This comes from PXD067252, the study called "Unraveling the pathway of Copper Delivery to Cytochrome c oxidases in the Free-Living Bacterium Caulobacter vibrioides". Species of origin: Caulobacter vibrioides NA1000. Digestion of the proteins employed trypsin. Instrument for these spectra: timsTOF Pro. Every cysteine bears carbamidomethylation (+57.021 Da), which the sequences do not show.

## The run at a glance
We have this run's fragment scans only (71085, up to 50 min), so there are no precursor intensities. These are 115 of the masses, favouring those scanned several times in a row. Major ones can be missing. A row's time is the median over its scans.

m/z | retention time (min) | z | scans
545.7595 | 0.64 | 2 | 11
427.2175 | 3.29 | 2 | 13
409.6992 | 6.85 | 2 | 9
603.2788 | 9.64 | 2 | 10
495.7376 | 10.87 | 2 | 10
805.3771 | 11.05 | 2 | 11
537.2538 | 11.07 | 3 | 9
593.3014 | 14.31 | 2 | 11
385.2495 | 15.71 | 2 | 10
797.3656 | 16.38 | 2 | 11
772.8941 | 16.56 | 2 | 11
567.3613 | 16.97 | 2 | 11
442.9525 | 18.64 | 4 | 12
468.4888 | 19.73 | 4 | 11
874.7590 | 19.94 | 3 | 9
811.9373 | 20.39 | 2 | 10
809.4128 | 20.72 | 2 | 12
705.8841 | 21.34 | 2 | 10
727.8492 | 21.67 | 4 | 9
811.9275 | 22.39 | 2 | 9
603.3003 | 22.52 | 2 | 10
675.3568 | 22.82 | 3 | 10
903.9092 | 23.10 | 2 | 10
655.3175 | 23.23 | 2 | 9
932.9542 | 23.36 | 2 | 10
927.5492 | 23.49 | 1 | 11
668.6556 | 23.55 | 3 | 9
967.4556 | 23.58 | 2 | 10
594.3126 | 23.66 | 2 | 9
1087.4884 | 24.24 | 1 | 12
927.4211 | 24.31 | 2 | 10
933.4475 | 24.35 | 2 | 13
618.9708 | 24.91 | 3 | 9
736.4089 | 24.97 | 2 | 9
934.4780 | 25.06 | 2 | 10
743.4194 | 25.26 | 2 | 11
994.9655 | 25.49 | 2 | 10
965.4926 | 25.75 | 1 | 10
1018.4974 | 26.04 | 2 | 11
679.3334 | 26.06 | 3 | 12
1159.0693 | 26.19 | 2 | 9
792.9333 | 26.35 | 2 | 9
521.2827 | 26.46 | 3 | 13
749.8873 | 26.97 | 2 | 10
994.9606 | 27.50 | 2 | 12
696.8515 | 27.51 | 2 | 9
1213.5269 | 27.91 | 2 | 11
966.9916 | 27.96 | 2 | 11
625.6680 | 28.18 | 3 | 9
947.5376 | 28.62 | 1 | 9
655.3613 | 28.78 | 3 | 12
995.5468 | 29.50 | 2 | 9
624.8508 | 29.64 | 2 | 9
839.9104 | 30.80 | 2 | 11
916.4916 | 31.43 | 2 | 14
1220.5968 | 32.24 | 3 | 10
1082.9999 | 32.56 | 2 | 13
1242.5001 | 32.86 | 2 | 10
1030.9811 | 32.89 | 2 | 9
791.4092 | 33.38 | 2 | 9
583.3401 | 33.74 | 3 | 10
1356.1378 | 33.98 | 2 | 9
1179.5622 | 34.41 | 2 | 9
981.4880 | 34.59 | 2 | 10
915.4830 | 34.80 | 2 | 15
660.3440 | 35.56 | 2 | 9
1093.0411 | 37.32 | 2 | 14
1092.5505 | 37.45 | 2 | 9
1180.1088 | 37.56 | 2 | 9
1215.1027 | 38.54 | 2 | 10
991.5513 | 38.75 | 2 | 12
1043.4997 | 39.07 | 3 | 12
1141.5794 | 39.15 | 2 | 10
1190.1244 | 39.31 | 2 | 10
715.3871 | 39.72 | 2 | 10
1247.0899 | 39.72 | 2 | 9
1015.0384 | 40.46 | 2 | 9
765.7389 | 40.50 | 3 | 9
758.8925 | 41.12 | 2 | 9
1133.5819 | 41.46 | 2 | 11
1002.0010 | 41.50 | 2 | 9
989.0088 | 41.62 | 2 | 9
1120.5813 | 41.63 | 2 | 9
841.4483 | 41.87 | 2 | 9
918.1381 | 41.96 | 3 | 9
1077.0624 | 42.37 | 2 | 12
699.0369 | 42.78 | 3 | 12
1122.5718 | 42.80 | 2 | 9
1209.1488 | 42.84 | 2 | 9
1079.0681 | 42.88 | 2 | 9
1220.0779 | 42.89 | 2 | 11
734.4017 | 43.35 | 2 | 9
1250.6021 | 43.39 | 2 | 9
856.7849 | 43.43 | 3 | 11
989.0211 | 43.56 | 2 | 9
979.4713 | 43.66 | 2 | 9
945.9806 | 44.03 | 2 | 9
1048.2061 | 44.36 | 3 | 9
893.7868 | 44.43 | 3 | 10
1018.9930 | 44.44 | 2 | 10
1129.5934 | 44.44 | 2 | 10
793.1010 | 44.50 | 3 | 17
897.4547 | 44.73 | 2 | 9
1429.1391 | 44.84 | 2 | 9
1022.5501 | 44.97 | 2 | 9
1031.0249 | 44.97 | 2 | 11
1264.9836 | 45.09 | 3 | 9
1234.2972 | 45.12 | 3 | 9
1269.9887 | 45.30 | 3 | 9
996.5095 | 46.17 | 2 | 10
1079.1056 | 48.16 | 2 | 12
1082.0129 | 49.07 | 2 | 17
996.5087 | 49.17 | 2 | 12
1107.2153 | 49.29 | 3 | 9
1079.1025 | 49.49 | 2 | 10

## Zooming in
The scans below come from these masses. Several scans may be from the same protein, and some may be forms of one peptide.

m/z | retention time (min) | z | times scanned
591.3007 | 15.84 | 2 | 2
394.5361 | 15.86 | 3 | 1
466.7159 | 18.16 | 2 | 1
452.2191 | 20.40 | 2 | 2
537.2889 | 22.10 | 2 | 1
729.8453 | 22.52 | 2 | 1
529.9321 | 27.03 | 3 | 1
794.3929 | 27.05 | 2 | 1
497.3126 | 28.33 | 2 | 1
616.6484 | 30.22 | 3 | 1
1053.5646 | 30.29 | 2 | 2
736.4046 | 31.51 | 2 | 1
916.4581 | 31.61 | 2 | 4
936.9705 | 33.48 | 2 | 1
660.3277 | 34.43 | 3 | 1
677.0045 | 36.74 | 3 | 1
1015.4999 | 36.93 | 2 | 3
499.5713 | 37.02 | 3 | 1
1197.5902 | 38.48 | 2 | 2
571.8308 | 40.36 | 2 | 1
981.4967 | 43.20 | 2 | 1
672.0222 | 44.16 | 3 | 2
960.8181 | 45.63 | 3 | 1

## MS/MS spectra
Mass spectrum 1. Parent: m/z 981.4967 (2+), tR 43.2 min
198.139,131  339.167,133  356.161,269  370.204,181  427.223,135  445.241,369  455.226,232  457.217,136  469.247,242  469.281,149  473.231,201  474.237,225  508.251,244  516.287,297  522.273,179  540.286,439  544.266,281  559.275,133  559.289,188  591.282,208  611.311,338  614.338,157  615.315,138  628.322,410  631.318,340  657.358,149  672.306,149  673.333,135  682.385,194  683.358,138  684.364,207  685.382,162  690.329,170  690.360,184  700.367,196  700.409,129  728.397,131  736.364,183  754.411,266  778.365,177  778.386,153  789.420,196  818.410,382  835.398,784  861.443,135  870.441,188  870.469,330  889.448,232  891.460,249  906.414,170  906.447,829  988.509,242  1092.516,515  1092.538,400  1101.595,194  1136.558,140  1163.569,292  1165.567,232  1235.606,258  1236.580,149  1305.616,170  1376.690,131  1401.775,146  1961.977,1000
Fragment annotation: 516.287: y5; 631.318: y6 +D; 778.386: y7 +F; 835.398: y8 +G; 906.447: y9 +A; 1092.516: y10 +W; 1163.569: y11 +A; 1305.616: y13 +AA; 1376.690: y14 +A; 473.231: b6; 657.358: b8 +LA; 728.397: b9 +A; 870.469: b11 +AA; 736.364: y15-H2O(2+); 455.226: b6-H2O; 445.241: a6; 1961.977: p
Candidates, best first: {"VSTGGALAAAAWAGFDAAAQR": "99%"}

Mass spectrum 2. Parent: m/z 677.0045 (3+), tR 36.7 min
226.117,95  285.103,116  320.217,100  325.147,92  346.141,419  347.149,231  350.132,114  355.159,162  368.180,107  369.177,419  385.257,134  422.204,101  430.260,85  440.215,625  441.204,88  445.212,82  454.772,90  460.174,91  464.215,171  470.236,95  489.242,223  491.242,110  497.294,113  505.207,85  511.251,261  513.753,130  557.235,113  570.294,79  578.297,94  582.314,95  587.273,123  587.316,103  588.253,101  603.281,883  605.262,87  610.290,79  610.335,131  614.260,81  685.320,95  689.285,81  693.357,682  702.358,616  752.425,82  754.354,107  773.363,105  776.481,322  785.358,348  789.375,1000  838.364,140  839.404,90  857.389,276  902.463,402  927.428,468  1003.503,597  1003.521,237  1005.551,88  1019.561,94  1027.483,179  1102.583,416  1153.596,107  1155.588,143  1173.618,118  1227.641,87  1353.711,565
Fragment annotation: 489.242: y4; 603.281: y5 +N; 702.358: y6 +V; 789.375: y7 +S; 902.463: y8 +L; 1003.521: y9 +T; 1102.583: y10 +V; 1173.618: y11 +A; 587.316: y11(2+); 346.141: b3 +VMD; 785.358: b8; 927.428: b10 +AA; 685.320: y6-NH3; 1227.641: y12-NH3; 838.364: b9-H2O; 355.159: DAPA internal; 369.177: PAAE internal; 440.215: PAAEA internal; 511.251: PAAEAA internal
Candidates, best first: {"VMDAPAAEAAVTLSVNGQER": "99%"}

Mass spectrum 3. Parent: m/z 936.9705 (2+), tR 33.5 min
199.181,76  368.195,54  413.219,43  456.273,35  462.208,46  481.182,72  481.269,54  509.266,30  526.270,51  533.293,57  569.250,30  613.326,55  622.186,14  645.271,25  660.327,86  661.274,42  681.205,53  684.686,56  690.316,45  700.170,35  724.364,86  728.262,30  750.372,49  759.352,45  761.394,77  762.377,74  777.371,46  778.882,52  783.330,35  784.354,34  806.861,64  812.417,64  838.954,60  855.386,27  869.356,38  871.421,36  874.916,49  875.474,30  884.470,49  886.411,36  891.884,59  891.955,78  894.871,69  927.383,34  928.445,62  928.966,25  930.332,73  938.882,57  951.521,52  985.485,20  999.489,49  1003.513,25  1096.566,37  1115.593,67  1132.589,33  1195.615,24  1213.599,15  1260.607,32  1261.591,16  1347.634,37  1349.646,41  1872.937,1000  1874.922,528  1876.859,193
Fragment annotation: 660.327: y6; 1003.513: y9 +EIT; 1260.607: y11 +EQ; 1347.634: y12 +S; 613.326: b7; 999.489: b10 +EQE; 1213.599: b12 +IT; 985.485: y9-H2O; 871.421: y17-H2O(2+); 509.266: b6-NH3; 724.364: b8-H2O; 1195.615: b12-H2O; 199.181: a2; 928.445: p-NH3(2+)
Candidates, best first: {"LIGGNASEQEITEAGLDR": "90%"}

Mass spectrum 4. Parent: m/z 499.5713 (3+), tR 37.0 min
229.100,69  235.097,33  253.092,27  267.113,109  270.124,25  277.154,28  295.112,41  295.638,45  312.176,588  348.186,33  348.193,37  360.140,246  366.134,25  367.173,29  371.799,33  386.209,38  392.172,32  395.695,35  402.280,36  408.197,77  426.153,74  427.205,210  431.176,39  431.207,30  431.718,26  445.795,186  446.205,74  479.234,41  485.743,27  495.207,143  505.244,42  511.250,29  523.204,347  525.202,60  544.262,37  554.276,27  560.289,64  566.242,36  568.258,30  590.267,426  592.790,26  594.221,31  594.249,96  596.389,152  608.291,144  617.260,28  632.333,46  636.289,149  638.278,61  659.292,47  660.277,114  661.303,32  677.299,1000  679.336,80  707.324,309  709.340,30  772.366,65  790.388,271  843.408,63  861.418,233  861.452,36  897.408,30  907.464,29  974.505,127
Fragment annotation: 312.176: y2 +HR; 427.205: y3 +D; 590.267: y4 +Y; 295.638: y4(2+); 677.299: y5 +S; 790.388: y6 +L; 395.695: y6(2+); 861.418: y7 +A; 431.207: y7(2+); 974.505: y8 +L; 229.100: b2 +PM; 360.140: b3 +M; 523.204: b4 +Y; 636.289: b5 +L; 707.324: b6 +A; 659.292: y5-H2O; 660.277: y5-NH3; 772.366: y6-H2O; 843.408: y7-H2O; 479.234: y8-NH3(2+); 560.289: y9-H2O(2+); 495.207: a4; 608.291: a5; 253.092: DH internal; 277.154: YL internal; 295.112: MY internal; 348.193: YLA internal; 408.197: MYL internal; 426.153: MMY internal
Candidates, best first: {"PMMYLALSYDHR": "90%"}

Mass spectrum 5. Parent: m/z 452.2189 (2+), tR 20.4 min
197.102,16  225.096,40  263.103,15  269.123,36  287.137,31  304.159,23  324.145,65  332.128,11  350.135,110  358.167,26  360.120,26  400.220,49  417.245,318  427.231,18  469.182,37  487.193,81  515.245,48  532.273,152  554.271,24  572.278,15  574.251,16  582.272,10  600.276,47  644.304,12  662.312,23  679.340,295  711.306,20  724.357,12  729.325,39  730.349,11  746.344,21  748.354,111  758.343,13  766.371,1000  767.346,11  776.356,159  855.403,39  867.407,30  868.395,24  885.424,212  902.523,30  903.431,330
Fragment annotation: 304.159: y2 +ER; 417.245: y3 +L; 532.273: y4 +D; 679.340: y5 +F; 766.371: y6 +S; 225.096: b2 +HS; 487.193: b4 +FD; 600.276: b5 +L; 729.325: b6 +E; 287.137: y2-NH3; 400.220: y3-NH3; 515.245: y4-NH3; 662.312: y5-NH3; 748.354: y6-H2O; 469.182: b4-H2O; 711.306: b6-H2O; 197.102: a2; 572.278: a5; 903.431: p; 263.103: FD internal; 350.135: SFD internal
Candidates, best first: {"HSFDLER": "99%"}

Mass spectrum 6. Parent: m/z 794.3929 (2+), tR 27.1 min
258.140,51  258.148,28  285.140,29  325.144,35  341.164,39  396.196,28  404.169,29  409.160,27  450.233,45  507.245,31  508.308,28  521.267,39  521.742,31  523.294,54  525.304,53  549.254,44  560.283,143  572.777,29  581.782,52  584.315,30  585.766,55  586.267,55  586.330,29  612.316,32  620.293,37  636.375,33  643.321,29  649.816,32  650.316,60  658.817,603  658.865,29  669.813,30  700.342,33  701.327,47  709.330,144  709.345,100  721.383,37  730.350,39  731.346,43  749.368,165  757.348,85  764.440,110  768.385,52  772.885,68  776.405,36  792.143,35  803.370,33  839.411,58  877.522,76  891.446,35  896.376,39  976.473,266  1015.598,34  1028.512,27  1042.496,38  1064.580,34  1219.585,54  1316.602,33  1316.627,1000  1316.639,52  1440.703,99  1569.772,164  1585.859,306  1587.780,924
Fragment annotation: 560.283: y4; 768.385: y6 +AH; 839.411: y7 +A; 976.473: y8 +H; 581.782: y9(2+) +W; 1219.585: y10 +G; 1316.627: y11 +P; 658.817: y11(2+); 709.345: y12(2+) +T; 612.316: b6; 749.368: b7 +H; 891.446: b9 +AA; 1028.512: b10 +H; 258.148: y2-H2O; 396.196: y3-NH3; 572.777: y9-H2O(2+); 649.816: y11-H2O(2+); 650.316: y11-NH3(2+); 700.342: y12-H2O(2+); 584.315: a6; 721.383: a7; 1587.780: p; 549.254: PGWHA internal; 620.293: PGWHAA internal
Candidates, best first: {"GLTPGWHAAHFHEK": "99%"}

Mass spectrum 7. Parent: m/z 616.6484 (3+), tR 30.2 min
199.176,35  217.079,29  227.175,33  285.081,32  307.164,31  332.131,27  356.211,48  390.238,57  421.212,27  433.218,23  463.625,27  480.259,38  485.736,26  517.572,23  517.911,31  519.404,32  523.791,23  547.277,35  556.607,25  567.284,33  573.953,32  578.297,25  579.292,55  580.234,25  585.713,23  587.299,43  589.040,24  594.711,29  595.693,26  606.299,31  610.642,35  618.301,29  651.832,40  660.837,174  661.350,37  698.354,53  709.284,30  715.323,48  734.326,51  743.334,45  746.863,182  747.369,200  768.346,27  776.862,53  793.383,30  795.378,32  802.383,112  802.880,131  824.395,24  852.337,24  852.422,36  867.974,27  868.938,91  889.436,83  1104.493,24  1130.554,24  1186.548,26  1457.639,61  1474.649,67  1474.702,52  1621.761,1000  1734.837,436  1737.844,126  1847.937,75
Fragment annotation: 390.238: y3 +KDK; 606.299: y5 +TD; 889.436: y7 +PW; 587.299: y9(2+) +QR; 660.837: y10(2+) +F; 746.863: y12(2+) +GD; 1621.761: y13 +E; 1734.837: y14 +L; 227.175: b2 +IL; 356.211: b3 +E; 480.259: b8(2+); 578.297: y9-H2O(2+); 651.832: y10-H2O(2+); 1474.702: y12-H2O; 802.383: y13-H2O(2+); 802.880: y13-NH3(2+); 610.642: p-H2O(3+); 743.334: PWTDKD internal; 747.369: y12(2+) iso1
Candidates, best first: {"ILEGDFQRPWTDKDK": "99%"}

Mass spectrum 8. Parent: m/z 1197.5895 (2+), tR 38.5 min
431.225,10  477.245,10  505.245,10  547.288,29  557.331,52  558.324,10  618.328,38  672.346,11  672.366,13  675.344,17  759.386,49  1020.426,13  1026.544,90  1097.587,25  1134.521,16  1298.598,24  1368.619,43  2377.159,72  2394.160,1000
Fragment annotation: 557.331: y5; 672.366: y6 +D; 759.386: y7 +S; 1026.544: y10 +PAV; 1097.587: y11 +A; 547.288: b6; 618.328: b7 +A; 675.344: b8 +G; 1134.521: b12; 1368.619: b14 +YA; 2394.160: p
Candidates, best first: {"LGAYAAAGADCLYAPAVSDPAEIK": "90%"}

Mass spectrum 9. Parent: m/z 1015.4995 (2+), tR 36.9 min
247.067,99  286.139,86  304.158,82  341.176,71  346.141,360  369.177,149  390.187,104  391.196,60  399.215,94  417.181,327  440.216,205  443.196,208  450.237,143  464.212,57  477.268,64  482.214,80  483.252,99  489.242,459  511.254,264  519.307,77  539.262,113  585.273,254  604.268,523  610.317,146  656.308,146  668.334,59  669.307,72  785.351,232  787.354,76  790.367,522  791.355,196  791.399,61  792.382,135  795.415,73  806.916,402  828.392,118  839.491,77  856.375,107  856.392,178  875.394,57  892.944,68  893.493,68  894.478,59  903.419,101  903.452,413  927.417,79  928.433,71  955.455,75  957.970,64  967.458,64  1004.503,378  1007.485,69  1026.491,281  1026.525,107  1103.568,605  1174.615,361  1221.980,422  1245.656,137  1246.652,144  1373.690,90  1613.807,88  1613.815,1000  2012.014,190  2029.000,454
Compared with scan 2, the neutral mass is about 0.99 Da heavier. Shared peaks include that scan's b3, b8, b10 and y4. Moved by the same mass: scan 2's y5 to 604.268, y7 to 790.367, y8 to 903.452, y9 to 1004.503, y10 to 1103.568.
Fragment annotation: 304.158: y2 +ER; 489.242: y4 +GQ; 604.268: y5 +N(deam); 790.367: y7 +SV; 903.452: y8 +L; 1004.503: y9 +T; 1103.568: y10 +V; 1174.615: y11 +A; 1245.656: y12 +A; 1613.815: y16; 346.141: b3 +VMD; 417.181: b4 +A; 585.273: b6 +PA; 656.308: b7 +A; 785.351: b8 +E; 856.392: b9 +A; 927.417: b10 +A; 1026.491: b11 +V; 828.392: a9; 369.177: PAAE internal; 440.216: PAAEA internal; 511.254: PAAEAA internal; 1246.652: y12 iso1
Candidates, best first: {"VMDAPAAEAAVTLSVN(deam)GQER": "99%"}

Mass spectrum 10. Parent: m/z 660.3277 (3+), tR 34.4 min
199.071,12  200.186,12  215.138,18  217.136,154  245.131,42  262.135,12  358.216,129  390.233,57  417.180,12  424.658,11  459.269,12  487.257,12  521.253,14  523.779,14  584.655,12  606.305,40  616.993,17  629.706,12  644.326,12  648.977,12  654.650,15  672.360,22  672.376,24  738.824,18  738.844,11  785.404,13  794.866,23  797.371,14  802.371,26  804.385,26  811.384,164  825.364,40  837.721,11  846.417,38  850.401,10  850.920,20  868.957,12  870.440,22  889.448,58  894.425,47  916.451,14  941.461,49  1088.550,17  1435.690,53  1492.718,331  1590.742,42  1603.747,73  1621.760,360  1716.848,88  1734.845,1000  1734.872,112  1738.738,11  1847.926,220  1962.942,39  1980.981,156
Against scan 7, this peptide measures about 131.04 Da heavier. Recurring here: that scan's y3, y5, y7, y13 and y14. Moved by the same mass: that scan's b2 to 358.216 (b3 here), b3 to 487.257 (b4 here).
Fragment annotation: 262.135: y2 +DK; 390.233: y3 +K; 606.305: y5 +TD; 889.448: y7 +PW; 1435.690: y11; 1492.718: y12 +G; 1621.760: y13 +E; 811.384: y13(2+); 1734.845: y14 +L; 1847.926: y15 +I; 245.131: b2 +MI; 358.216: b3 +L; 487.257: b4 +E; 1603.747: y13-H2O; 802.371: y13-H2O(2+); 1716.848: y14-H2O; 217.136: a2; 654.650: p-NH3(3+)
Candidates, best first: {"MILEGDFQRPWTDKDK": "99%"}

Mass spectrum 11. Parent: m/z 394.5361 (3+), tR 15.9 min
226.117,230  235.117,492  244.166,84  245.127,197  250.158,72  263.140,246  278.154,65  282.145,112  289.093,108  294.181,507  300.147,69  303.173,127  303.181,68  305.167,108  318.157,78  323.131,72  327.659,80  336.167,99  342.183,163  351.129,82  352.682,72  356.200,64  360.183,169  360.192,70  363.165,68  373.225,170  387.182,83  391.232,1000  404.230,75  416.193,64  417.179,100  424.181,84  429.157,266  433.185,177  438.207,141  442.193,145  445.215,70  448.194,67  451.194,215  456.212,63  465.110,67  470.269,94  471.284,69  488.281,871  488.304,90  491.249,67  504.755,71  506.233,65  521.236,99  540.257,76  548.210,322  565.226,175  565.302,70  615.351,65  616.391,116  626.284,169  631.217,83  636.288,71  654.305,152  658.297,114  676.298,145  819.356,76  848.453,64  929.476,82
Fragment annotation: 294.181: y2 +FK; 391.232: y3 +P; 488.281: y4 +P; 616.391: y5 +K; 235.117: b2 +HP; 336.167: b3 +T; 451.194: b4 +D; 373.225: y3-H2O; 929.476: y8-H2O; 318.157: b3-H2O; 433.185: b4-H2O; 548.210: b5-H2O; 676.298: b6-H2O; 387.182: b7-H2O(2+); 245.127: PF internal; 342.183: PPF internal; 456.212: DDKP internal; 654.305: PTDDKP internal
Candidates, best first: {"HPTDDKPPFK": "99%"}

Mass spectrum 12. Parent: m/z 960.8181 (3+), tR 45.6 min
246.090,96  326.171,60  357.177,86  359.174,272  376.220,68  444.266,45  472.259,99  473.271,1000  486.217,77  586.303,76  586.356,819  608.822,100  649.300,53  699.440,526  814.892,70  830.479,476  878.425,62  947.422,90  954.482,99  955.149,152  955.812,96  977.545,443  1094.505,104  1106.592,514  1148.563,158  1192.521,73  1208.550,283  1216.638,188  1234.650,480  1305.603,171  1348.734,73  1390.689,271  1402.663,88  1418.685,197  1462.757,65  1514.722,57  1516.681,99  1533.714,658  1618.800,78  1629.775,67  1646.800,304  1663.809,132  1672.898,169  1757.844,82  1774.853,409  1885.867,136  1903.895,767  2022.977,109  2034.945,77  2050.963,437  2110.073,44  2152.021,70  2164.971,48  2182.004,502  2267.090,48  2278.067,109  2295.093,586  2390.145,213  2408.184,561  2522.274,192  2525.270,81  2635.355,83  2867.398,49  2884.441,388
Fragment annotation: none
Candidates, best first: no peptide assigned

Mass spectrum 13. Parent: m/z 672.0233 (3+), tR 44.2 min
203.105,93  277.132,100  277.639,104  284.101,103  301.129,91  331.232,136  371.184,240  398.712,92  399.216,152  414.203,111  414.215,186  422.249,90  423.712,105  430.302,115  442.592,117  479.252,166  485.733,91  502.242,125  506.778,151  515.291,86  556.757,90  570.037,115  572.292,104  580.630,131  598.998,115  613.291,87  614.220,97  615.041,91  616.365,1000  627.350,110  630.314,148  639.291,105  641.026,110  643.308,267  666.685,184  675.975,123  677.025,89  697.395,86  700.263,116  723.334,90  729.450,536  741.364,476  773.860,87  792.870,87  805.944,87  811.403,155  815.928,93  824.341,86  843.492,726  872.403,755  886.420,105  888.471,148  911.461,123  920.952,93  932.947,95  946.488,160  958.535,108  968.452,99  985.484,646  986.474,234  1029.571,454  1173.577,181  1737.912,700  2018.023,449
Fragment annotation: 331.232: y3 +IAK; 430.302: y4 +V; 616.365: y6 +GE; 729.450: y7 +I; 843.492: y8 +N; 422.249: y8(2+); 1029.571: y9 +W; 515.291: y9(2+); 741.364: b7; 371.184: b7(2+); 872.403: b8 +M; 985.484: b9 +I; 643.308: b11(2+) +WN; 506.778: y9-NH3(2+); 968.452: b9-NH3; 301.129: WN internal; 414.215: IWN internal
Candidates, best first: {"QRGQVGDMIWNIGEVIAK": "90%"}

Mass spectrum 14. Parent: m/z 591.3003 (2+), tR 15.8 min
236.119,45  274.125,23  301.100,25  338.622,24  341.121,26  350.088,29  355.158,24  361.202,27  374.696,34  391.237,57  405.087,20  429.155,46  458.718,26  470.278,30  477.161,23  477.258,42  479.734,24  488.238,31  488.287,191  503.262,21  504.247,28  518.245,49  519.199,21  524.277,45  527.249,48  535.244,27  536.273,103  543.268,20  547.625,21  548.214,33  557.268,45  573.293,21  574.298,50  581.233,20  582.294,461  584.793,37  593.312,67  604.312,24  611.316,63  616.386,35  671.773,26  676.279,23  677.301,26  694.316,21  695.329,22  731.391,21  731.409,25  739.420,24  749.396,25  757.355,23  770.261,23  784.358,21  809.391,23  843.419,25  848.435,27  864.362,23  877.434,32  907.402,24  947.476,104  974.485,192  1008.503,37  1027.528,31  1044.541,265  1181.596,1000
Same neutral mass as scan 11, in a different charge state and at about the same time. Recurring here: scan 11's y3, y4 and y5.
Fragment annotation: 391.237: y3 +PFK; 488.287: y4 +P; 616.386: y5 +K; 731.409: y6 +D; 947.476: y8 +TD; 1044.541: y9 +P; 694.316: b6; 518.245: b9(2+) +PPF; 470.278: y4-H2O; 1027.528: y9-NH3; 548.214: b5-H2O; 677.301: b6-NH3; 582.294: p-H2O(2+); 1181.596: p
Candidates, best first: {"HPTDDKPPFK": "99%"}

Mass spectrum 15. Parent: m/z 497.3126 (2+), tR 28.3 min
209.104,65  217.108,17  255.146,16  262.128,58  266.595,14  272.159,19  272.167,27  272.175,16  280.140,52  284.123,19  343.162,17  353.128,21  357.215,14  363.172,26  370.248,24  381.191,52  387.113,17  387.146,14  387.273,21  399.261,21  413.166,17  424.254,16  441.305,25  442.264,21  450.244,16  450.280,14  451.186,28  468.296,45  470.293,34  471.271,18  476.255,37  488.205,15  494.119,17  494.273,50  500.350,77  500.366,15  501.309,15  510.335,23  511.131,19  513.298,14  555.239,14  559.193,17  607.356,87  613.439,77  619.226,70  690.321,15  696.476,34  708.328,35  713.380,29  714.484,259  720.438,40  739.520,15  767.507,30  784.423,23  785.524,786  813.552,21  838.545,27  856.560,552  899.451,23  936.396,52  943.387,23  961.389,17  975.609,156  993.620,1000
Fragment annotation: 387.273: y3 +IVR; 500.350: y4 +I; 613.439: y5 +L; 714.484: y6 +T; 785.524: y7 +A; 856.560: y8 +A; 209.104: b2 +HA; 280.140: b3 +A; 381.191: b4 +T; 494.273: b5 +L; 607.356: b6 +I; 720.438: b7 +I; 370.248: y3-NH3; 696.476: y6-H2O; 767.507: y7-H2O; 838.545: y8-H2O; 262.128: b3-H2O; 363.172: b4-H2O; 476.255: b5-H2O; 993.620: p; 357.215: AATL internal; 399.261: ATLI internal; 441.305: TLII internal
Candidates, best first: {"HAATLIIVR": "99%"}

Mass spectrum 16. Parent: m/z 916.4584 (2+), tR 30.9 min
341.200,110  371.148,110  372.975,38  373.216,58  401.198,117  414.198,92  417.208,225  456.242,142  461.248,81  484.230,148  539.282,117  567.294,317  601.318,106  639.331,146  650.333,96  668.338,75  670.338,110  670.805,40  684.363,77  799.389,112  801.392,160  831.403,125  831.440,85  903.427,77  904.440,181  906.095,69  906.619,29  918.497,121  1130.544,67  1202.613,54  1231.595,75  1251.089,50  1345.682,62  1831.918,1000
Fragment annotation: 341.200: y3 +HGK; 567.294: y5 +PE; 668.338: y6 +T; 831.403: y7 +Y; 1130.544: y10 +DIA; 1231.595: y11 +T; 601.318: b6; 650.333: y6-H2O; 684.363: b7-H2O; 799.389: b8-H2O; 1831.918: p
Candidates, best first: {"VESTAITDIAYTPEHGK": "90%"}

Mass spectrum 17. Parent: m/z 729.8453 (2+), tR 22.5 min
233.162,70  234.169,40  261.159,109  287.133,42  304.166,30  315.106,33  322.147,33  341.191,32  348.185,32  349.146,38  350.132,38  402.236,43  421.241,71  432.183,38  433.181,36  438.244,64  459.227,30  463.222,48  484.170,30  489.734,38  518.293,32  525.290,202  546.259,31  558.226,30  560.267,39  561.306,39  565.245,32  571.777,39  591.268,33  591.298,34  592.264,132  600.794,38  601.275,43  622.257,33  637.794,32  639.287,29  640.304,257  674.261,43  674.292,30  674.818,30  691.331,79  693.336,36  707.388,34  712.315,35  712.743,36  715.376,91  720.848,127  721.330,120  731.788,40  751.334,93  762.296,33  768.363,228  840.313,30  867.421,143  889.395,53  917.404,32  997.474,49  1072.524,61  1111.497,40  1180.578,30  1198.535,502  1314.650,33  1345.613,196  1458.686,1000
Fragment annotation: 341.191: y3 +HGK; 438.244: y4 +P; 640.304: y6 +DS; 768.363: y7 +Q; 867.421: y8 +V; 1111.497: y10 +DE; 1198.535: y11 +S; 1345.613: y12 +F; 261.159: b2 +LF; 348.185: b3 +S; 463.222: b4 +D; 592.264: b5 +E; 691.331: b6 +V; 751.334: y7-NH3; 489.734: y9-H2O(2+); 591.268: y11-NH3(2+); 917.404: b8-NH3; 233.162: a2; 720.848: p-H2O(2+); 721.330: p-NH3(2+); 1458.686: p; 350.132: FSD internal
Candidates, best first: {"LFSDEVQDSPHGK": "99%"}

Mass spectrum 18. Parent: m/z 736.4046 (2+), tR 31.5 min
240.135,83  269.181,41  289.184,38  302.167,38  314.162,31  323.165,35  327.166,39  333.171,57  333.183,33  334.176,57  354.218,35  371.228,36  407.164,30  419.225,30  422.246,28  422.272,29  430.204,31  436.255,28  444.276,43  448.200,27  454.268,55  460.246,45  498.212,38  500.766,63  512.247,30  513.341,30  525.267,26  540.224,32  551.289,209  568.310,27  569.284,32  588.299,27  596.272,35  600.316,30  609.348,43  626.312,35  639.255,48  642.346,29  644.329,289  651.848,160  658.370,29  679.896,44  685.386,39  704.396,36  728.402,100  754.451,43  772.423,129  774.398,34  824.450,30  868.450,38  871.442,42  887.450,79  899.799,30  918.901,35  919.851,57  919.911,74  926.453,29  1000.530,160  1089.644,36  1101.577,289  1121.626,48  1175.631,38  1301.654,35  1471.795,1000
Fragment annotation: 333.171: y3 +GQ(deam)K; 448.200: y4 +D; 644.329: y6 +PV; 772.423: y7 +K; 887.450: y8 +D; 1000.530: y9 +L; 500.766: y9(2+); 1101.577: y10 +T; 551.289: y10(2+); 371.228: b4; 626.312: y6-H2O; 642.346: y12-H2O(2+); 240.135: b3-H2O; 454.268: b5-H2O; 1121.626: b11-H2O; 1471.795: p
Candidates, best first: {"GISLTLDKPVDGQ(deam)K": "95%"}

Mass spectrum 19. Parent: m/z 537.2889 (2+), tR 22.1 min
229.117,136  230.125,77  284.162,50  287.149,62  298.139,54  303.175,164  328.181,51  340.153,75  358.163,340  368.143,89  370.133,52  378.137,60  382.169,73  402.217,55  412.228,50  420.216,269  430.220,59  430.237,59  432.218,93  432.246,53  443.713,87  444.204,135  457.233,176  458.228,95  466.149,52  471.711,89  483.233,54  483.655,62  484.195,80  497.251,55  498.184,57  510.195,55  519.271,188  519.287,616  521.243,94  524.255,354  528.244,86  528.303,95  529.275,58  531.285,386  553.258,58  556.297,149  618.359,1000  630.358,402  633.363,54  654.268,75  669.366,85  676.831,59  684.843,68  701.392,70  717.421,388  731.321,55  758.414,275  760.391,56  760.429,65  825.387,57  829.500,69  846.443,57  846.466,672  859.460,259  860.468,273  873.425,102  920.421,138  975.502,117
Fragment annotation: 303.175: y2 +QR; 432.218: y3 +E; 531.285: y4 +V; 630.358: y5 +V; 701.392: y6 +A; 758.414: y7 +G; 859.460: y8 +T; 430.237: y8(2+); 444.204: b5; 298.139: b3-H2O; 860.468: y8 iso1
Candidates, best first: {"DVTGAVVEQR": "90%"}

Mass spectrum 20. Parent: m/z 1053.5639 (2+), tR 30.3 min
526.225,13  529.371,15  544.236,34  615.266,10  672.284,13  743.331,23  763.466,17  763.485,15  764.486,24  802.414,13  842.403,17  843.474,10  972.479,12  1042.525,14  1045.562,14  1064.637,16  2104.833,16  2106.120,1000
Fragment annotation: 529.371: y5; 763.485: y7 +PH; 544.236: b6; 615.266: b7 +A; 672.284: b8 +G; 743.331: b9 +A; 842.403: b10 +V; 1042.525: b12 +TV; 526.225: b6-H2O; 2106.120: p
Candidates, best first: {"AGDGKDAGAVTVTEAPHGVLLK": "90%"}

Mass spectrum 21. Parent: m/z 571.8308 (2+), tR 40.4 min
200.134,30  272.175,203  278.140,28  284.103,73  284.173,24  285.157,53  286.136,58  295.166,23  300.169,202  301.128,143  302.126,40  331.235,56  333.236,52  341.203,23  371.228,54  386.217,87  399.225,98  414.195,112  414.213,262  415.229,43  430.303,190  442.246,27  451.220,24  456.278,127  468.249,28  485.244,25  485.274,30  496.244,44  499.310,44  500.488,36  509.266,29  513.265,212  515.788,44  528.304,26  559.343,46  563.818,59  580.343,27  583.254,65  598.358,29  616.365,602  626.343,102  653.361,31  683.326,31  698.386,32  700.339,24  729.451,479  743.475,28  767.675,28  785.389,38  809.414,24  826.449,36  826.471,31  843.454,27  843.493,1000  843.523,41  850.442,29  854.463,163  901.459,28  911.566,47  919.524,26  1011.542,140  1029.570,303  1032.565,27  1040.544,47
Compared with scan 13, this peptide measures about 871.40 Da lighter. Recurring here: scan 13's y3, y4, y6, y7, y8 and y9.
Fragment annotation: 331.235: y3 +IAK; 430.303: y4 +V; 559.343: y5 +E; 616.365: y6 +G; 729.451: y7 +I; 843.493: y8 +N; 1029.570: y9 +W; 300.169: b2 +IW; 414.213: b3 +N; 598.358: y6-H2O; 826.471: y8-NH3; 272.175: a2; 386.217: a3; 285.157: NIG internal; 301.128: WN internal; 399.225: IGEV internal; 414.195: NIGE internal
Candidates, best first: {"IWNIGEVIAK": "99%"}

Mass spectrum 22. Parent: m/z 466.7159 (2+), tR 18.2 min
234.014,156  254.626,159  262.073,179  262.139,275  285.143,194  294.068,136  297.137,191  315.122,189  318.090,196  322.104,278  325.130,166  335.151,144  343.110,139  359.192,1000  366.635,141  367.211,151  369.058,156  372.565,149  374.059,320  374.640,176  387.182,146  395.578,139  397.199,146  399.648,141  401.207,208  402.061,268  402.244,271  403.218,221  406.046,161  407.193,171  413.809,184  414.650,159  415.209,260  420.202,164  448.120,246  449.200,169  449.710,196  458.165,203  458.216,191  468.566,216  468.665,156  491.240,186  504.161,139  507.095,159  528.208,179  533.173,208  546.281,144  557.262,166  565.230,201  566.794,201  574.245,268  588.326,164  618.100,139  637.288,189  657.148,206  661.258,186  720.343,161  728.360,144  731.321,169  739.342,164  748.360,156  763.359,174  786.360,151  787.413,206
Fragment annotation: 262.139: y2 +DK; 359.192: y3 +P; 574.245: b5; 720.343: y6-H2O
Candidates, best first: {"GHTFMPDK": "75%", "none of these": "25%"}

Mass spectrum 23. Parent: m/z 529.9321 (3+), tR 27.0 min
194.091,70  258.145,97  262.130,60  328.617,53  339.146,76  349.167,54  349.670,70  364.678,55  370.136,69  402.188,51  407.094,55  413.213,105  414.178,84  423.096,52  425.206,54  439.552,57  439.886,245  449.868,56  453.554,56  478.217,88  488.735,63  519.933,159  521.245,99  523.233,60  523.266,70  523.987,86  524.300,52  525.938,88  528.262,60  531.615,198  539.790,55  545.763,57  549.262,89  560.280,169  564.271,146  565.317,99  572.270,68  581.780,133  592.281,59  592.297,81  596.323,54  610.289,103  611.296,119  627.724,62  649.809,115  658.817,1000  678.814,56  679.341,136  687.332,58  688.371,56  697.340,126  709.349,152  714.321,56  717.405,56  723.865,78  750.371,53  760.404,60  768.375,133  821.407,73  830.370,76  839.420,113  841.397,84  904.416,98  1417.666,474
The same neutral mass as scan 6, in a different charge state and at about the same time. Recurring here: scan 6's y4, y6, y7, y9(2+), y11(2+) and y12(2+).
Fragment annotation: 413.213: y3 +HEK; 560.280: y4 +F; 697.340: y5 +H; 768.375: y6 +A; 839.420: y7 +A; 488.735: y8(2+) +H; 581.780: y9(2+) +W; 610.289: y10(2+) +G; 658.817: y11(2+) +P; 1417.666: y12 +T; 709.349: y12(2+); 258.145: y2-H2O; 679.341: y5-H2O; 750.371: y6-H2O; 821.407: y7-H2O; 649.809: y11-H2O(2+); 414.178: FHE internal; 478.217: PGWH internal
Candidates, best first: {"GLTPGWHAAHFHEK": "99%"}

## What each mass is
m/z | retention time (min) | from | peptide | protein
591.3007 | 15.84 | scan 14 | HPTDDKPPFK | Uncharacterized protein (A0A0H3CG11)
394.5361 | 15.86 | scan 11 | HPTDDKPPFK | Uncharacterized protein (A0A0H3CG11)
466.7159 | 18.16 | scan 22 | GHTFMPDK (uncertain) | MutT/nudix family phosphohydrolase (A0A0H3CA18), if the peptide is right
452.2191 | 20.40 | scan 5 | HSFDLER | Low-affinity zinc transport protein (A0A0H3C3B1)
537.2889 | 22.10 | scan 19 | DVTGAVVEQR | Arylamine N-acetyltransferase (A0A0H3C732)
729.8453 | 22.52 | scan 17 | LFSDEVQDSPHGK | Arylamine N-acetyltransferase (A0A0H3C732)
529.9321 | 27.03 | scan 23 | GLTPGWHAAHFHEK | sodC
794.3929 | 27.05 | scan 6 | GLTPGWHAAHFHEK | sodC
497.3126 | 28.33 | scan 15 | HAATLIIVR | MutT/nudix family phosphohydrolase (A0A0H3CA18)
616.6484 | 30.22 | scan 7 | ILEGDFQRPWTDKDK | Low-affinity zinc transport protein (A0A0H3C3B1)
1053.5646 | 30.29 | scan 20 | AGDGKDAGAVTVTEAPHGVLLK | sodC
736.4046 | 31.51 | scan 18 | GISLTLDKPVDGQ(deam)K | Low-affinity zinc transport protein (A0A0H3C3B1)
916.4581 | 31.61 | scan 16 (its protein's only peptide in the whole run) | VESTAITDIAYTPEHGK | KTSC domain protein (A0A0H3C3U1) (rests on one peptide)
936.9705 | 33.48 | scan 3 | LIGGNASEQEITEAGLDR | pulE
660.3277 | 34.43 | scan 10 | MILEGDFQRPWTDKDK | Low-affinity zinc transport protein (A0A0H3C3B1)
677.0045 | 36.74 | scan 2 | VMDAPAAEAAVTLSVNGQER | Fumarylpyruvate hydrolase (A0A0H3CE09)
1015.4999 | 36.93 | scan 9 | VMDAPAAEAAVTLSVN(deam)GQER | Fumarylpyruvate hydrolase (A0A0H3CE09)
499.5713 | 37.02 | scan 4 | PMMYLALSYDHR | sucB
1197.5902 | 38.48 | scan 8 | LGAYAAAGADCLYAPAVSDPAEIK | PEP phosphonomutase related enzyme (A0A0H3CAU0)
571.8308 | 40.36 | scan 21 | IWNIGEVIAK | Fumarylpyruvate hydrolase (A0A0H3CE09)
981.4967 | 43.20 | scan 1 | VSTGGALAAAAWAGFDAAAQR | PEP phosphonomutase related enzyme (A0A0H3CAU0)
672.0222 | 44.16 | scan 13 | QRGQVGDMIWNIGEVIAK | Fumarylpyruvate hydrolase (A0A0H3CE09)
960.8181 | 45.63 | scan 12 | unknown | -

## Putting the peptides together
- Scans 1 and 8: 2 peptides of PEP phosphonomutase related enzyme (CCNA_01980, A0A0H3CAU0). These scans cover residues 168-191 and 224-244 of its 255 residues.
- Scans 2, 9, 13 and 21: 3 peptides of Fumarylpyruvate hydrolase (CCNA_03682, A0A0H3CE09). These scans cover residues 144-181 of its 226 residues.
- Scans 5, 7, 10 and 18: 4 peptides of Low-affinity zinc transport protein (CCNA_00323, A0A0H3C3B1). These scans cover residues 204-210, 272-285 and 324-339 of its 365 residues.
- Scans 6, 20 and 23: 2 peptides of Superoxide dismutase [Cu-Zn] (sodC, P20379). These scans cover residues 33-54 and 59-72 of its 174 residues.
- Scans 17 and 19: 2 peptides of Arylamine N-acetyltransferase (CCNA_01634, A0A0H3C732). These scans cover residues 144-156 and 237-246 of its 283 residues.